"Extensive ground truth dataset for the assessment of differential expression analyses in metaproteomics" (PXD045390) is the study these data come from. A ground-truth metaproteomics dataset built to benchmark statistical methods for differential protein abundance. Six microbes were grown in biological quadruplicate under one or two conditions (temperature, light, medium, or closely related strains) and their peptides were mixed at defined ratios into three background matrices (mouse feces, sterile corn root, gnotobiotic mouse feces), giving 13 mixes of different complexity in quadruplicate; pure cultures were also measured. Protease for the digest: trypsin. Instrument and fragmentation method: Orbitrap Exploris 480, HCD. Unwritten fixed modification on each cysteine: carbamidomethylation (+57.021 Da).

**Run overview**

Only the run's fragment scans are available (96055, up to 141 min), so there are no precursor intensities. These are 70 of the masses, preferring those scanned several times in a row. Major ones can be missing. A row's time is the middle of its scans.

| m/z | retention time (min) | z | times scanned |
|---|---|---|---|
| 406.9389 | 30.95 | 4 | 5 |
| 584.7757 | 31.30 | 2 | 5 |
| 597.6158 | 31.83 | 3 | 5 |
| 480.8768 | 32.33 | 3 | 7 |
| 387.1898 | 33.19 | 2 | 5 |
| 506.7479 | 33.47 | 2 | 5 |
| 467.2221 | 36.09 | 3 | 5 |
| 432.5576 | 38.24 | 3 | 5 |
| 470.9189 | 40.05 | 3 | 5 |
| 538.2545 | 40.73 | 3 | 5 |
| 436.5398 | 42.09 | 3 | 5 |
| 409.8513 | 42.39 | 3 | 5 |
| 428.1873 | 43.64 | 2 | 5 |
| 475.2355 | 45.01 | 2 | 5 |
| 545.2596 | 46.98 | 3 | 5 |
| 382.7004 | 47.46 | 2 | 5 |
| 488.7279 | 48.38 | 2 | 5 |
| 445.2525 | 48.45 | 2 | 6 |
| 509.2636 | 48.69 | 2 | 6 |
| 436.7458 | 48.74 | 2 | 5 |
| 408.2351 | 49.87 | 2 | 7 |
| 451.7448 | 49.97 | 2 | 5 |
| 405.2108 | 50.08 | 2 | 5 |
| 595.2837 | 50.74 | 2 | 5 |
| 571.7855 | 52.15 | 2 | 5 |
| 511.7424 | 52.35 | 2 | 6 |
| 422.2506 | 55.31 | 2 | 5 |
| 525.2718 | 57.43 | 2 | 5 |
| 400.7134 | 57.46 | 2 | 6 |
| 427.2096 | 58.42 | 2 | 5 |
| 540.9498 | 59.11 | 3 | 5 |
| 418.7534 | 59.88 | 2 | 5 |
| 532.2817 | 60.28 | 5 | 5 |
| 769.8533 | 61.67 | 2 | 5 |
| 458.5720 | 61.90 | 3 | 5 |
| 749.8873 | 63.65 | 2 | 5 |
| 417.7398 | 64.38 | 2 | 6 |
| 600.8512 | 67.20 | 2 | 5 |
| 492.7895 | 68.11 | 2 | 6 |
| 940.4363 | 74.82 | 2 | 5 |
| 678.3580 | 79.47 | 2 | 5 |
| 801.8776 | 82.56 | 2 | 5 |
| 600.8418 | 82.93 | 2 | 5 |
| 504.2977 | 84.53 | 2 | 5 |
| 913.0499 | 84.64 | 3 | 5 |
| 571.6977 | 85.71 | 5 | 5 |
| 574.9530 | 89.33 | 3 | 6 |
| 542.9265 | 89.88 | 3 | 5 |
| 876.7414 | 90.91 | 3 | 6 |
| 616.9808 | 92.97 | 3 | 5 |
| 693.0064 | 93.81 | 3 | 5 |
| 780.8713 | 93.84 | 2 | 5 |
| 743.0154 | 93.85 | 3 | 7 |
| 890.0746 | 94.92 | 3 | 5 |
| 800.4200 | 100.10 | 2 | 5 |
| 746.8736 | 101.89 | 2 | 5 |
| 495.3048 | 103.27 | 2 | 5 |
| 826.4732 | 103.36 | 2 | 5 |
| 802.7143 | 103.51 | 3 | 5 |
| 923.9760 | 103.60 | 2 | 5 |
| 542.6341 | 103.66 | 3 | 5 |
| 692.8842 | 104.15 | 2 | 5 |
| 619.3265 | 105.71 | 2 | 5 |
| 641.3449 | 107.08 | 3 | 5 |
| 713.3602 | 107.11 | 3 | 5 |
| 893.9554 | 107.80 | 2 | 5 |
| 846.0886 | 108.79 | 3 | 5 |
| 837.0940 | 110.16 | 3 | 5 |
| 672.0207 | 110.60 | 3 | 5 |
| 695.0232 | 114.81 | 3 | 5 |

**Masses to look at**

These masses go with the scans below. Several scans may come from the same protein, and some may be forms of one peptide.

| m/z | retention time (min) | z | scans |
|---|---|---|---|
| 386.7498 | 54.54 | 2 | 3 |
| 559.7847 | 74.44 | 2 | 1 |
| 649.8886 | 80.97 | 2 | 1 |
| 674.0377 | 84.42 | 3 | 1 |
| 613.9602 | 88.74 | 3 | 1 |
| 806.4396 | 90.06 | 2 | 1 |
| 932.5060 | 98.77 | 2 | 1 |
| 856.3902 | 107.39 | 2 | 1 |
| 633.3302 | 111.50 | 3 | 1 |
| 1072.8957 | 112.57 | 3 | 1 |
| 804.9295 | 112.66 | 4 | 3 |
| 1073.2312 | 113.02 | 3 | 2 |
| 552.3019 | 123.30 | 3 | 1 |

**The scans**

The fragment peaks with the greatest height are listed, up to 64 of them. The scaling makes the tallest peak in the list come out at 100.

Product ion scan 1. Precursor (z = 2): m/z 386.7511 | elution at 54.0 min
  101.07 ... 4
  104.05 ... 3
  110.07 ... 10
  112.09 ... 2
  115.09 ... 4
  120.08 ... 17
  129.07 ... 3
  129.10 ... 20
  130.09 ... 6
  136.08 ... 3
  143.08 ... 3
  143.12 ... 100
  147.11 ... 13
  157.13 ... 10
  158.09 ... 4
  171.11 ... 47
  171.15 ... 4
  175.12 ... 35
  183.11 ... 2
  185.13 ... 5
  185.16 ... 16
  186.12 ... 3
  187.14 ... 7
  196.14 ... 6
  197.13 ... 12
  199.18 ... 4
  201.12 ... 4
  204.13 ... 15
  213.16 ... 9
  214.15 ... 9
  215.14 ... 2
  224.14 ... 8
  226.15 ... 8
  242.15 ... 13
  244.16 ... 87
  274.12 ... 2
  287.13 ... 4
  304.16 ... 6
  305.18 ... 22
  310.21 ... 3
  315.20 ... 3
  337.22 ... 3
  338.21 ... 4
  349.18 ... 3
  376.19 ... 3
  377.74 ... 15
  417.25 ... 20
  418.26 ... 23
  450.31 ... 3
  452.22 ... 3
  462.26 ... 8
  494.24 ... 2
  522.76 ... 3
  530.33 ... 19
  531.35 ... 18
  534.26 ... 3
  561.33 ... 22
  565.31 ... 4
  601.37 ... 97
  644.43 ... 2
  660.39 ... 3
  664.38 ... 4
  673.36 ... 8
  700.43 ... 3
Best hit: QLILTGK
Match confidence: 99%
Not ruled out: none close
Source protein: Protease (RL1877, Q1MI39, Rhizobium johnstonii)
Explained peaks: a1 at 101.07, y1-H2O at 129.10, y1-NH3 at 130.09, y1 at 147.11, y2-H2O at 186.12, y4-NH3++ at 201.12, y2 at 204.13, a2 at 214.15, b2-H2O at 224.14, b2 at 242.15, y3 at 305.18, b3-H2O at 337.22, b3-NH3 at 338.21, prec-H2O++ at 377.74, y4 at 418.26, b4-H2O at 450.31, y5 at 531.35, y6 at 644.43

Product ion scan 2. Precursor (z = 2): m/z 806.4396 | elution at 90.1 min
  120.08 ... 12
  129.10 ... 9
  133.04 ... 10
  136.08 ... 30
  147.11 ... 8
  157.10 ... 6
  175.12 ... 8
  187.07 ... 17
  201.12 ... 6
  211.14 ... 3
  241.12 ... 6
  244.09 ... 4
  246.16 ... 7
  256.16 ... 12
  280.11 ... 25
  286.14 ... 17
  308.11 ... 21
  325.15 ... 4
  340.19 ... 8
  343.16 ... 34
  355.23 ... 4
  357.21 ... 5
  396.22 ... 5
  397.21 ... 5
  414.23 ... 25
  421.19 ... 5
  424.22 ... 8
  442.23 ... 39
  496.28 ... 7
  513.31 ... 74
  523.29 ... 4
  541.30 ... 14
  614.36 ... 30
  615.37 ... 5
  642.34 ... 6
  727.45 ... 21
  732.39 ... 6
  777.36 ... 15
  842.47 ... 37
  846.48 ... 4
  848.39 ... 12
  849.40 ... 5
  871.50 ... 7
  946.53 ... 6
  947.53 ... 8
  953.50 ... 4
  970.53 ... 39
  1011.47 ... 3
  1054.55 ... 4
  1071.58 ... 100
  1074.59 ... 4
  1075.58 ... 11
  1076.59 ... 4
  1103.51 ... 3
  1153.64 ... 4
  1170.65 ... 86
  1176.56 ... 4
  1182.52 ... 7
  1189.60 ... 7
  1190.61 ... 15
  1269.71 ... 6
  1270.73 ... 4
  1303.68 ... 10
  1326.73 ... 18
Best hit: GEVGVVTQDLTPGLAR
Match confidence: 99%
Not ruled out: none close
Source protein: Protease (RL1877, Q1MI39, Rhizobium johnstonii)
Explained peaks: int. VG-CO at 129.10, int. VG at 157.10, y1 at 175.12, b2 at 187.07, int. VT at 201.12, int. QD at 244.09, y2 at 246.16, int. VGV at 256.16, b3 at 286.14, b4-H2O at 325.15, b4 at 343.16, int. VGVV at 355.23, int. GVVT at 357.21, a5 at 414.23, b5-H2O at 424.22, b5 at 442.23, y5 at 513.31, b6-H2O at 523.29, b6 at 541.30, y6 at 614.36, b7 at 642.34, y7 at 727.45, y8 at 842.47, y9-NH3 at 953.50, y9 at 970.53, y10-NH3 at 1054.55, y10 at 1071.58, y11 at 1170.65, y12 at 1269.71, y13 at 1326.73

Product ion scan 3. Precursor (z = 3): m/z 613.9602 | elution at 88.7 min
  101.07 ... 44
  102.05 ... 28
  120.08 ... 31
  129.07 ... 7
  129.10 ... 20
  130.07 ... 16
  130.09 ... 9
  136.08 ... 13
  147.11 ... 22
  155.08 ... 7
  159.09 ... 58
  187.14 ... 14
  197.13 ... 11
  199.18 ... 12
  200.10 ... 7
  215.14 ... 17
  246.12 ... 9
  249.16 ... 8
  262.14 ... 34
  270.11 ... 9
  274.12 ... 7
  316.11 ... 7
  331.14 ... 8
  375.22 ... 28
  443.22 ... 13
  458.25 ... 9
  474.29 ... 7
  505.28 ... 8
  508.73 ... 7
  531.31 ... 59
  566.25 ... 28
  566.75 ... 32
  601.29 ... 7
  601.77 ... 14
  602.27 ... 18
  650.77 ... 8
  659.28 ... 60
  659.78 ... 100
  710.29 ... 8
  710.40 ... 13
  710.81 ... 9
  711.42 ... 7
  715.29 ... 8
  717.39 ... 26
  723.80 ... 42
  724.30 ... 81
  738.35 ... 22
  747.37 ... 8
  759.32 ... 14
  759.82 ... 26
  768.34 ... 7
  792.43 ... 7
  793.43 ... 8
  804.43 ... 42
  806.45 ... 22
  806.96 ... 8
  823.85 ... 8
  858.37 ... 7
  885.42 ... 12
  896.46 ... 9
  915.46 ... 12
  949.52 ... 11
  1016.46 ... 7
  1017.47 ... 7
Best hit: ELDDADATLADPFYRK
Match confidence: 90%
Not ruled out: none close
Source protein: Protease (RL1877, Q1MI39, Rhizobium johnstonii)
Explained peaks: a1 at 102.05, immonium F at 120.08, y1-H2O at 129.10, y1-NH3 at 130.09, immonium Y at 136.08, y1 at 147.11, a2 at 215.14, y8++ at 505.28, y5 at 710.40, y7 at 896.46
Another precursor seems to contribute: TLDRDHFMDADEAQSWGVIDK, 4+, precursor 613.03. Ions: y2 at 262.14, y3 at 375.22, y4 at 474.29, y5 at 531.31, b5 at 601.29, y6 at 717.39, b6 at 738.35, y7 at 804.43, b7 at 885.42, b8 at 1016.46

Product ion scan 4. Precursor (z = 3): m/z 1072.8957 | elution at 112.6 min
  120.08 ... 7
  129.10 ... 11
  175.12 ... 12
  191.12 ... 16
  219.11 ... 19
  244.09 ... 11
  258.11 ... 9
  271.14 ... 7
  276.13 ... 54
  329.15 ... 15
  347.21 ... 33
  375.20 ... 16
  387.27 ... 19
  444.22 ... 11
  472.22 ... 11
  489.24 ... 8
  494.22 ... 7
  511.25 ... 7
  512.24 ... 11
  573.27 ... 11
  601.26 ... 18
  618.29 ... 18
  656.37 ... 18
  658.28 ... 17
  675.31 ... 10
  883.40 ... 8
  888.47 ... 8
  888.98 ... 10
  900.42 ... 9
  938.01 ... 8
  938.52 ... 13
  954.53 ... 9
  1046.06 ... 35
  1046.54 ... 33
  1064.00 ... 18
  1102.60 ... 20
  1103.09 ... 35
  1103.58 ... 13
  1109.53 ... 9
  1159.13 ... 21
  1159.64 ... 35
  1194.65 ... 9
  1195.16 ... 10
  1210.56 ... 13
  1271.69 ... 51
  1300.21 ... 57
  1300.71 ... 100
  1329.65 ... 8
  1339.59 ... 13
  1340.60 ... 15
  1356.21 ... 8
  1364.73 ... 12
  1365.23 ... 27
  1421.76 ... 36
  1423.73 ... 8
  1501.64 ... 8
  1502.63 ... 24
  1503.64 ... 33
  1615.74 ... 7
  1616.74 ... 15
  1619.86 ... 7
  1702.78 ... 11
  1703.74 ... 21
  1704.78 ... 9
Best hit: AFGVNEGPGALISEVRPGSPAANAGIQPGDVIR
Match confidence: 99%
Not ruled out: none close
Source protein: Protease (RL1877, Q1MI39, Rhizobium johnstonii)
Explained peaks: immonium F at 120.08, y1 at 175.12, a2 at 191.12, b2 at 219.11, int. NE at 244.09, int. GVN at 271.14, b3 at 276.13, a4 at 347.21, b4 at 375.20, y3 at 387.27, b5-NH3 at 472.22, b5 at 489.24, b6-NH3 at 601.26, b6 at 618.29, y6 at 656.37, b7-NH3 at 658.28, b7 at 675.31, b10-NH3 at 883.40, y18++ at 888.47, y18++ iso1 at 888.98, b10 at 900.42, y19++ at 938.01, y19++ iso1 at 938.52, y9 at 954.53, y21++ at 1046.06, y22++ at 1102.60, y23++ at 1159.13, y23++ iso1 at 1159.64, y24++ at 1194.65, y26++ at 1271.69, y27++ at 1300.21, y27++ iso1 at 1300.71, y28-NH3++ at 1356.21, y28++ at 1364.73, y28++ iso1 at 1365.23, y29++ at 1421.76, b15-H2O at 1423.73, y17 at 1619.86

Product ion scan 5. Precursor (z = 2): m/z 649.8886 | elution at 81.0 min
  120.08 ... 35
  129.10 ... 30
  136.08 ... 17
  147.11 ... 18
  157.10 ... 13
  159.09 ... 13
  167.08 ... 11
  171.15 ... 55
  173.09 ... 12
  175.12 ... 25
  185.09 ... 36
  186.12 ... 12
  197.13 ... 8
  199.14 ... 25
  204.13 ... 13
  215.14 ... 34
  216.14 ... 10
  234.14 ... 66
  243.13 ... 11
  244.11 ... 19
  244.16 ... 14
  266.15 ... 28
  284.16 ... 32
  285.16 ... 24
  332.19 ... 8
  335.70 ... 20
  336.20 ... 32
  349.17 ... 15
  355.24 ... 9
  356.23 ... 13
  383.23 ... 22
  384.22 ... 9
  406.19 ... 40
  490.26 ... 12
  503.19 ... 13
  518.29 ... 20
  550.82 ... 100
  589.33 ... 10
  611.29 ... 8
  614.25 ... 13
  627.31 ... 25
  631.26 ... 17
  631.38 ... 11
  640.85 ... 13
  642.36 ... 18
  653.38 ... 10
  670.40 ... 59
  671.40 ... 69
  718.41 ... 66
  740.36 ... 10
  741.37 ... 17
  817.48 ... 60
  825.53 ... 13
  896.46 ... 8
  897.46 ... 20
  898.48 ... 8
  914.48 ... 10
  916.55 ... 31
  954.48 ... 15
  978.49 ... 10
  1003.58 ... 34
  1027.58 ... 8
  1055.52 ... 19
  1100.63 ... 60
Best hit: VVPSVVSISVQGK
Match confidence: 99%
Not ruled out: none close
Source protein: Protease (RL1877, Q1MI39, Rhizobium johnstonii)
Explained peaks: y1-H2O at 129.10, y1 at 147.11, a2 at 171.15, y2-H2O at 186.12, b2 at 199.14, y2 at 204.13, int. VPS-H2O at 266.15, int. VPS at 284.16, int. VQG at 285.16, y3 at 332.19, b4 at 383.23, y5 at 518.29, y11++ at 550.82, y6 at 631.38, y7 at 718.41, y8 at 817.48, y9 at 916.55, y10 at 1003.58, y11 at 1100.63

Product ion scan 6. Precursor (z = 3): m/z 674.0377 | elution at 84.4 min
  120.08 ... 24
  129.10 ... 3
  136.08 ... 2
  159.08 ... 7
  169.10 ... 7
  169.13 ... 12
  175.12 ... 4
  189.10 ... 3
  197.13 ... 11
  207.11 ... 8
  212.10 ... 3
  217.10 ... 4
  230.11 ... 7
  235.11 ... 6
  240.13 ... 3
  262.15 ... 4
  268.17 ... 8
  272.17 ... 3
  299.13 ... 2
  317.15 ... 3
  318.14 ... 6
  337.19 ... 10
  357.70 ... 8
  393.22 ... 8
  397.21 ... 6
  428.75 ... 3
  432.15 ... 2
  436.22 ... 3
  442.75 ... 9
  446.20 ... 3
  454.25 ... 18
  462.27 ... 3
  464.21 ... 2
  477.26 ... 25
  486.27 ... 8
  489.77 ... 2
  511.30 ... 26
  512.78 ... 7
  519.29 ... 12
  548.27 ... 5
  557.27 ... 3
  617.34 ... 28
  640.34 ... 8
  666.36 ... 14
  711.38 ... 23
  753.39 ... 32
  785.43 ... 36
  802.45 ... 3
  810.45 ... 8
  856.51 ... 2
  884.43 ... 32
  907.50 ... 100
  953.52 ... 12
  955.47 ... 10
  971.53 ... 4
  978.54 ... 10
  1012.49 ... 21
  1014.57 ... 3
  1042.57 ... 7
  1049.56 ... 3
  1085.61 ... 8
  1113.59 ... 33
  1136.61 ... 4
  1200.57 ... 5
Best hit: RIEAFPAVSAAPVAEPAAPR
Match confidence: 99%
Not ruled out: none close
Source protein: Protease (RL1877, Q1MI39, Rhizobium johnstonii)
Explained peaks: immonium F at 120.08, int. SA at 159.08, int. PA at 169.10, int. PV-CO at 169.13, y1 at 175.12, int. PV at 197.13, int. SAA-H2O at 212.10, int. SAA at 230.11, int. AAP at 240.13, int. PAV at 268.17, y2 at 272.17, int. PAAP at 337.19, b6++ at 357.70, b7++ at 393.22, int. PVAE at 397.21, b8++ at 442.75, y9++ at 454.25, b9-H2O++ at 477.26, b9++ at 486.27, y10++ at 489.77, y5 at 511.30, b10-H2O++ at 512.78, b5 at 617.34, y6 at 640.34, y7 at 711.38, b7 at 785.43, y8 at 810.45, y9 at 907.50, b9-H2O at 953.52, b9 at 971.53, y10 at 978.54, b10 at 1042.57, y11 at 1049.56, y12 at 1136.61
Another precursor seems to contribute: FSTGAMSFGSISR, 2+, precursor 674.32. Ions: b2 at 235.11, y2 at 262.15, y4 at 462.27, b5 at 464.21, y5 at 519.29, y6 at 666.36, y7 at 753.39, y8 at 884.43, y9 at 955.47, y10 at 1012.49, y12 at 1200.57

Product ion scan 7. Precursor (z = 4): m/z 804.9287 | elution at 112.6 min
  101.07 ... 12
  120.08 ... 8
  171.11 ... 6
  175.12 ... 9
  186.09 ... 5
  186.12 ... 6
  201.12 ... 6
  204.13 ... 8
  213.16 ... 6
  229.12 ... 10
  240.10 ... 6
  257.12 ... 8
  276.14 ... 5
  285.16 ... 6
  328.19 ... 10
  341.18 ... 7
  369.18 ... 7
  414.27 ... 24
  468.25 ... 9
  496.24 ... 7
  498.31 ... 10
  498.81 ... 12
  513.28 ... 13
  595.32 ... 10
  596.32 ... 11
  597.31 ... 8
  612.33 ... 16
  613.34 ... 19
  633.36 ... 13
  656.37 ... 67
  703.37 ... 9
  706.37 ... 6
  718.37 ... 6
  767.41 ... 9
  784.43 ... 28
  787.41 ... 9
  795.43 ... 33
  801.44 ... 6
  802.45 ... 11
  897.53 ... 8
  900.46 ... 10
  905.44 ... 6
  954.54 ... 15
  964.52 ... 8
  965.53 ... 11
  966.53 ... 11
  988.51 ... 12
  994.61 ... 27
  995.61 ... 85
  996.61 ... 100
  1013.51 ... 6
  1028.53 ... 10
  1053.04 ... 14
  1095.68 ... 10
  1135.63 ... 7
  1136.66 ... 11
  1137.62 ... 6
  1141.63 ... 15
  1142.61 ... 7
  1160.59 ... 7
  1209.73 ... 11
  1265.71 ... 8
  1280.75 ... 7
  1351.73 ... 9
Same neutral mass as scan 4, in a different charge state and at about the same time. Recurring here: scan 4's b3, y1, y6 and y9.
Best hit: AFGVNEGPGALISEVRPGSPAANAGIQPGDVIR
Match confidence: 60%
Not ruled out: none close
Source protein: Protease (RL1877, Q1MI39, Rhizobium johnstonii), if the peptide is right
Explained peaks: immonium Q at 101.07, immonium F at 120.08, y1 at 175.12, b3 at 276.14, y12-NH3++ at 597.31, y6 at 656.37, y7-NH3 at 767.41, y7 at 784.43, y9 at 954.54, b11 at 1013.51, b25++ at 1160.59

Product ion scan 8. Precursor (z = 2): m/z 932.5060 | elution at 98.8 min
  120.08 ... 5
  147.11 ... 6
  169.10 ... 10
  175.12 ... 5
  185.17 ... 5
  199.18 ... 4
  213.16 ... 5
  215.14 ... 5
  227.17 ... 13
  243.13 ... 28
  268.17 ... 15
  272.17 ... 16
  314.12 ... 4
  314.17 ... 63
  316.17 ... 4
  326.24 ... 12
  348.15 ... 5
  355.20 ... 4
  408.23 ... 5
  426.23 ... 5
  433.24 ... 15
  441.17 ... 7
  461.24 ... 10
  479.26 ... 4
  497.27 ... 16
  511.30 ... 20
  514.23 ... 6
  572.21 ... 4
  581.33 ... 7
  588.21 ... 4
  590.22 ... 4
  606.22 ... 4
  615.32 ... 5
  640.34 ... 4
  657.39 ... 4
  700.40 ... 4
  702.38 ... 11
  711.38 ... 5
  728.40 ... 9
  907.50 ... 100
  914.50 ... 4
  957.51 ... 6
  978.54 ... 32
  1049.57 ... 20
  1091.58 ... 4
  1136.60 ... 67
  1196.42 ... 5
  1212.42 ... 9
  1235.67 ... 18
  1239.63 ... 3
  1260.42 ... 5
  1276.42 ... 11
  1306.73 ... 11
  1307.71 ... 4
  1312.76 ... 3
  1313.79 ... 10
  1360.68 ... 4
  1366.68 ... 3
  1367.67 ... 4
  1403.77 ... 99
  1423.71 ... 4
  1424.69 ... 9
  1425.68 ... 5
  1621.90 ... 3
Compared with scan 6, this peptide measures about 156.09 Da lighter. Recurring here: scan 6's y2, y5, y6, y7, y9, y10, y11 and y12. Moved by the same mass: scan 6's b5 to 461.24 (b4 here).
Best hit: IEAFPAVSAAPVAEPAAPR
Match confidence: 99%
Not ruled out: none close
Source protein: Protease (RL1877, Q1MI39, Rhizobium johnstonii)
Explained peaks: immonium F at 120.08, int. PA at 169.10, y1 at 175.12, a2 at 215.14, b2 at 243.13, int. PAV at 268.17, y2 at 272.17, b3 at 314.17, int. AFP at 316.17, int. EAF at 348.15, int. PAVS at 355.20, int. PAVSA at 426.23, a4 at 433.24, b4 at 461.24, int. PAVSAA at 497.27, y5 at 511.30, y6 at 640.34, a7 at 700.40, y15++ at 702.38, y7 at 711.38, b7 at 728.40, y9 at 907.50, b10 at 957.51, y10 at 978.54, y11 at 1049.57, y12 at 1136.60, y13 at 1235.67, y15 at 1403.77

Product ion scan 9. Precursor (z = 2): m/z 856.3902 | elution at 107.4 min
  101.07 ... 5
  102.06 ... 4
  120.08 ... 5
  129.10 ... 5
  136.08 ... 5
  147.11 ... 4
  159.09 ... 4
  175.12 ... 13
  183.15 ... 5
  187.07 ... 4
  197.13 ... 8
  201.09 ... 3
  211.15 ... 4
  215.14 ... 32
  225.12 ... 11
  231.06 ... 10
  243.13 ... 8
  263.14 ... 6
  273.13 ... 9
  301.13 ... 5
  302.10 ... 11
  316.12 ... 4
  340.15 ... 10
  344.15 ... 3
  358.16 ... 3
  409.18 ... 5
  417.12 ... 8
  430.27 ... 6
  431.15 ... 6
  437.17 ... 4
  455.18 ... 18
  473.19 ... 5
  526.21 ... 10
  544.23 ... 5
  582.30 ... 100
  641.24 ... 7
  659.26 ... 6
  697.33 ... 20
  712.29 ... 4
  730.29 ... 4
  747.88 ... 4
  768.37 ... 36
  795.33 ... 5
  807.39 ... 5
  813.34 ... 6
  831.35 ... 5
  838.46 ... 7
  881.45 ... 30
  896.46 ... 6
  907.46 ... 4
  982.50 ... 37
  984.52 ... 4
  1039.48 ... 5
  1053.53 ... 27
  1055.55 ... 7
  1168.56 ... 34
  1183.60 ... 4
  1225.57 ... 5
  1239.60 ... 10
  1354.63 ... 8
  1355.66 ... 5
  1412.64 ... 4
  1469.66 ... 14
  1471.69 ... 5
Best hit: ELDDADATLADPFYR
Match confidence: 99%
Not ruled out: none close
Source protein: Protease (RL1877, Q1MI39, Rhizobium johnstonii)
Explained peaks: a1 at 102.06, immonium F at 120.08, immonium Y at 136.08, y1 at 175.12, int. DA at 187.07, a2 at 215.14, b2-H2O at 225.12, int. DD at 231.06, b2 at 243.13, int. DDA at 302.10, b3-H2O at 340.15, int. LDD at 344.15, b3 at 358.16, b4-H2O at 455.18, b5-H2O at 526.21, y4 at 582.30, b6-H2O at 641.24, y5 at 697.33, b7 at 730.29, y6 at 768.37, y7 at 881.45, y8 at 982.50, y9 at 1053.53, y10 at 1168.56, y11 at 1239.60, y12 at 1354.63, y13 at 1469.66

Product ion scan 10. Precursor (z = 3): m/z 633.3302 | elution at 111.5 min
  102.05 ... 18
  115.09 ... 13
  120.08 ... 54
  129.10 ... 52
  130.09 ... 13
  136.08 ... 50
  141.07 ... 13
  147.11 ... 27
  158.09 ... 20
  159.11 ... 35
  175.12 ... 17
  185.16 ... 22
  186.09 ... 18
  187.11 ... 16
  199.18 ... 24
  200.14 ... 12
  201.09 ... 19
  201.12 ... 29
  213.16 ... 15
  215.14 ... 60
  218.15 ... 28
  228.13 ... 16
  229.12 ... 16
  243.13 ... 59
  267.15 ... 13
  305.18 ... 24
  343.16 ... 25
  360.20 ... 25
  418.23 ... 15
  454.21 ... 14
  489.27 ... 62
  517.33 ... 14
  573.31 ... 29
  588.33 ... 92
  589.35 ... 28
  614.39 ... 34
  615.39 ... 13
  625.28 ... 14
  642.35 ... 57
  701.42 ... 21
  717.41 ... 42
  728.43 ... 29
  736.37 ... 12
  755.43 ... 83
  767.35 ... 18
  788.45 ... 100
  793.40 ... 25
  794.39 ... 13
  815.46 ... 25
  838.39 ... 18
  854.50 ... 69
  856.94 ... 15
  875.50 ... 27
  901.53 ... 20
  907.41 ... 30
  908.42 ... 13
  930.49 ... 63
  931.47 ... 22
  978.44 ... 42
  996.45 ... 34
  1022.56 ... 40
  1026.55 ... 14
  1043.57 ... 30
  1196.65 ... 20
Best hit: AAMDHVAAASAIAEAVLSAK isolated at M+1
Match confidence: 99%
Not ruled out: none close
Source protein: GntR family transcriptional regulator (gstR, Q1M7R1, Rhizobium johnstonii)
Explained peaks: immonium E at 102.05, a2 at 115.09, y1-H2O at 129.10, y1-NH3 at 130.09, y1 at 147.11, y2-H2O at 200.14, y2-NH3 at 201.12, y2 at 218.15, y3 at 305.18, b10-H2O++ at 454.21, y5 at 517.33, b6 at 625.28, y7 at 717.41, b8 at 767.35, y8 at 788.45, b9 at 838.39, y9 at 901.53, b10-H2O at 907.41, b11-H2O at 978.44, b11 at 996.45

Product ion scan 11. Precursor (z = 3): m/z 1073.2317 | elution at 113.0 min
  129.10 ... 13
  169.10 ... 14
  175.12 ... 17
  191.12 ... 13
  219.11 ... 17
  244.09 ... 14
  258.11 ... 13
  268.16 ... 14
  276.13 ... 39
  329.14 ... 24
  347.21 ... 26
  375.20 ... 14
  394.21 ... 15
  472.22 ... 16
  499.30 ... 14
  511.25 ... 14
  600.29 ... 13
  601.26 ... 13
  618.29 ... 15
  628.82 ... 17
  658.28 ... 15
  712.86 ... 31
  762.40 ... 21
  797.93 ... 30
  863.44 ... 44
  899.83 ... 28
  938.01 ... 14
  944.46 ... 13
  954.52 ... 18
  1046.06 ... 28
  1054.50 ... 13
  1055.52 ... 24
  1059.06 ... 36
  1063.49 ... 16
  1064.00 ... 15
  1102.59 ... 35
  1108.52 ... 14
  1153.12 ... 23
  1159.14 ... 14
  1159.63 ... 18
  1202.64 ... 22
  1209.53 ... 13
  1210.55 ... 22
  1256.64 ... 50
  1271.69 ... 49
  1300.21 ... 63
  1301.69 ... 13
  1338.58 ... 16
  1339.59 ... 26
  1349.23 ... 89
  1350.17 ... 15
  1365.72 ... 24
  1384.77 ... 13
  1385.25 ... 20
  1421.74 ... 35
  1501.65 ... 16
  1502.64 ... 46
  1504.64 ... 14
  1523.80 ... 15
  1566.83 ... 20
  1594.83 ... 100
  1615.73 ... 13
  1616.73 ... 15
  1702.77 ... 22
Best hit: AFGVNEGPGALISEVRPGSPAANAGIQPGDVIR isolated at M+1
Match confidence: 90%
Not ruled out: none close
Source protein: Protease (RL1877, Q1MI39, Rhizobium johnstonii)
Explained peaks: y1 at 175.12, a2 at 191.12, b2 at 219.11, b3 at 276.13, a4 at 347.21, b4 at 375.20, b5-NH3 at 472.22, b6-H2O at 600.29, b6-NH3 at 601.26, b6 at 618.29, b7-NH3 at 658.28, y19++ at 938.01, y9 at 954.52, y21++ at 1046.06, y22++ at 1102.59, y23++ at 1159.14, y26++ at 1271.69, y27++ at 1300.21, y29++ at 1421.74

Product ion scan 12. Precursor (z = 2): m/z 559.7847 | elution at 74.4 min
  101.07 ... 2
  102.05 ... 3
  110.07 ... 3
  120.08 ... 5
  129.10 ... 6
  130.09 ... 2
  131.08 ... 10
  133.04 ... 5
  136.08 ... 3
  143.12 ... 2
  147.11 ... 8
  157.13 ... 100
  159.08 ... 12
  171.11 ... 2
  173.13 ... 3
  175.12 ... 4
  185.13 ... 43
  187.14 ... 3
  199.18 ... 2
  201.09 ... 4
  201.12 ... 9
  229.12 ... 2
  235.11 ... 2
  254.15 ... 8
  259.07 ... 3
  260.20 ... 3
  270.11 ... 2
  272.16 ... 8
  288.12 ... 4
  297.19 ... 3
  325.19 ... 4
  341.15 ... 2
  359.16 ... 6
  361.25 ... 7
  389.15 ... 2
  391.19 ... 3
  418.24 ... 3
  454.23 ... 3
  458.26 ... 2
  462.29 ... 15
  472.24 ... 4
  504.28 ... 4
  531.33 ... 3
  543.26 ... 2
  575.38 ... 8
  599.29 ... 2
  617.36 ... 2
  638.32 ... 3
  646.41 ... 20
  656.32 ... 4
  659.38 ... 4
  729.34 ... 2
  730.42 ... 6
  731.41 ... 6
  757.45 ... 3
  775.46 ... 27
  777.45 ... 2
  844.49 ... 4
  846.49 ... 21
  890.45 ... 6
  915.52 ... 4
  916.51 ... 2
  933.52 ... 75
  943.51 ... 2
Best hit: DLCAQLGVSR
Match confidence: 90%
Not ruled out: none close
Source protein: GntR family transcriptional regulator (gstR, Q1M7R1, Rhizobium johnstonii)
Explained peaks: immonium Q at 101.07, immonium C(cam) at 133.04, y1 at 175.12, a2 at 201.12, b2 at 229.12, b3 at 389.15, y4 at 418.24, y5 at 531.33, y6 at 659.38, y7 at 730.42, y8 at 890.45
Another precursor seems to contribute: ALSAEAITTLK, 2+, precursor 559.33. Ions: y1 at 147.11, b2 at 185.13, y2 at 260.20, b3 at 272.16, y3 at 361.25, y4 at 462.29, b5 at 472.24, y5 at 575.38, y6 at 646.41, y7 at 775.46, y8 at 846.49, y9 at 933.52

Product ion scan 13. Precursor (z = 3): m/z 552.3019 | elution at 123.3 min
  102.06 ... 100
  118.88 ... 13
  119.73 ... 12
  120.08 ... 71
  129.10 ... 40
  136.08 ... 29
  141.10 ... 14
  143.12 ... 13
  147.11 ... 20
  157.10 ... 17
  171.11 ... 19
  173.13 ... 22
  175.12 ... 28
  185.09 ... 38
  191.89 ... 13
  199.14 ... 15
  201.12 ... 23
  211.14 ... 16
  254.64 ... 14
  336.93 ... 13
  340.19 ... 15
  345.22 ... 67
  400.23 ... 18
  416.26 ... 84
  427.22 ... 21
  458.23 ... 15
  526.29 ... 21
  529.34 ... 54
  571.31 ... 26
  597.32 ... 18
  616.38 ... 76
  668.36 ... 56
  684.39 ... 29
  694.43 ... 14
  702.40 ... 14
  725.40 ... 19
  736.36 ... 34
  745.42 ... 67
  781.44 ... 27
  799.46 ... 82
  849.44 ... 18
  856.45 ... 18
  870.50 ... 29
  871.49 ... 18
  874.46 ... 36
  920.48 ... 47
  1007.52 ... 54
Best hit: SPEIVAALEESLAGIR
Match confidence: 99%
Not ruled out: none close
Source protein: GntR family transcriptional regulator (gstR, Q1M7R1, Rhizobium johnstonii)
Explained peaks: immonium E at 102.06, int. VA-CO at 143.12, a2 at 157.10, int. VA at 171.11, int. SL-CO at 173.13, y1 at 175.12, b2 at 185.09, int. SL at 201.12, int. PEI at 340.19, y3 at 345.22, y4 at 416.26, b4 at 427.22, b5 at 526.29, y5 at 529.34, b6 at 597.32, y6 at 616.38, b7 at 668.36, y7 at 745.42, b8 at 781.44, y8-H2O at 856.45, y8 at 874.46

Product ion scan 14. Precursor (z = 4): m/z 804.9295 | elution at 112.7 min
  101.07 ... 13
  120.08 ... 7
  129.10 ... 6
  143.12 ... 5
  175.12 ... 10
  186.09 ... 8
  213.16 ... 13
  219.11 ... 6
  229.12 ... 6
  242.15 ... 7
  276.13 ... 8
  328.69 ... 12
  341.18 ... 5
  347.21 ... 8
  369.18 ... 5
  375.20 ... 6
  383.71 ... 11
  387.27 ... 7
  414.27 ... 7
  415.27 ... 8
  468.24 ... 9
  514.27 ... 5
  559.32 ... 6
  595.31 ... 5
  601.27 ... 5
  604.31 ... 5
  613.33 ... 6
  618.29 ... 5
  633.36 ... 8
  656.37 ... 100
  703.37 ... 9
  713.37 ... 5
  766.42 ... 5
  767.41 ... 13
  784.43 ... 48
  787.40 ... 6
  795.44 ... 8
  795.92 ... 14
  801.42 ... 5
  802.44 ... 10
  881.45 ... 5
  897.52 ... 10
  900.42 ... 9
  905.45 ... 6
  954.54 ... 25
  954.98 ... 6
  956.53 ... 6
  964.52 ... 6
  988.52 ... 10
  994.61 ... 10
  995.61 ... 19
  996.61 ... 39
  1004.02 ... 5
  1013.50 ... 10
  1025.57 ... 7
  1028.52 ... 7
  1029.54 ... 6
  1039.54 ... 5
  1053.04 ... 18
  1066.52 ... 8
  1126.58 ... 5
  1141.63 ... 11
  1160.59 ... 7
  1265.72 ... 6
The same neutral mass as scan 4, at another charge and at about the same time. Recurring here: scan 4's b3, b4, b6, b10, y1, y3, y6 and y9.
Best hit: AFGVNEGPGALISEVRPGSPAANAGIQPGDVIR
Match confidence: 90%
Not ruled out: none close
Source protein: Protease (RL1877, Q1MI39, Rhizobium johnstonii)
Explained peaks: immonium Q at 101.07, immonium F at 120.08, y1 at 175.12, int. AN at 186.09, int. VI at 213.16, b2 at 219.11, int. EV at 229.12, int. IQ at 242.15, b3 at 276.13, y6++ at 328.69, a4 at 347.21, int. PGDV at 369.18, b4 at 375.20, y7-H2O++ at 383.71, y3 at 387.27, y5 at 559.32, b6-NH3 at 601.27, b6 at 618.29, y6 at 656.37, y7-H2O at 766.42, y7-NH3 at 767.41, y7 at 784.43, y17-H2O++ at 801.42, y8 at 897.52, b10 at 900.42, y9 at 954.54, b21++ at 1004.02, b11 at 1013.50, y10 at 1025.57, b22++ at 1039.54, b12 at 1126.58, b25++ at 1160.59
Another precursor seems to contribute: IREDATVENGLNIWVVSDNLR, 3+, precursor 805.09. Ions: y5 at 604.31, y6 at 703.37, y7 at 802.44, y8 at 988.52

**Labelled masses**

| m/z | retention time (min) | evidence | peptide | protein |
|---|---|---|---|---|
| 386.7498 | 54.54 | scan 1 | QLILTGK | Protease (Q1MI39) |
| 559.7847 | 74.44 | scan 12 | DLCAQLGVSR | gstR |
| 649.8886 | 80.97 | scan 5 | VVPSVVSISVQGK | Protease (Q1MI39) |
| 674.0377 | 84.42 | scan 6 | RIEAFPAVSAAPVAEPAAPR | Protease (Q1MI39) |
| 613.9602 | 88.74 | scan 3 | ELDDADATLADPFYRK | Protease (Q1MI39) |
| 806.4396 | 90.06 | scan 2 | GEVGVVTQDLTPGLAR | Protease (Q1MI39) |
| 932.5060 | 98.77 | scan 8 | IEAFPAVSAAPVAEPAAPR | Protease (Q1MI39) |
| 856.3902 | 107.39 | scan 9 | ELDDADATLADPFYR | Protease (Q1MI39) |
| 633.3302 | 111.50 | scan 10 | AAMDHVAAASAIAEAVLSAK isolated at M+1 | gstR |
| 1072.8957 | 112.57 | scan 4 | AFGVNEGPGALISEVRPGSPAANAGIQPGDVIR | Protease (Q1MI39) |
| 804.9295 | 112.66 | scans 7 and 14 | AFGVNEGPGALISEVRPGSPAANAGIQPGDVIR | Protease (Q1MI39) |
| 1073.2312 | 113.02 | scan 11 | AFGVNEGPGALISEVRPGSPAANAGIQPGDVIR isolated at M+1 | Protease (Q1MI39) |
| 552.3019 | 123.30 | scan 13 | SPEIVAALEESLAGIR | gstR |

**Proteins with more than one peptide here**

- Scans 1, 2, 3, 4, 5, 6, 8, 9, 11 and 14: 8 peptides of Protease (RL1877, Q1MI39, Rhizobium johnstonii). These scans cover residues 37-65, 248-254, 258-306 and 342-361 of its 451 residues. Scan 7 may belong here too.
- Scans 10, 12 and 13: 3 peptides of GntR family transcriptional regulator (gstR, Q1M7R1, Rhizobium johnstonii). These scans cover residues 45-54, 111-126 and 207-226 of its 230 residues.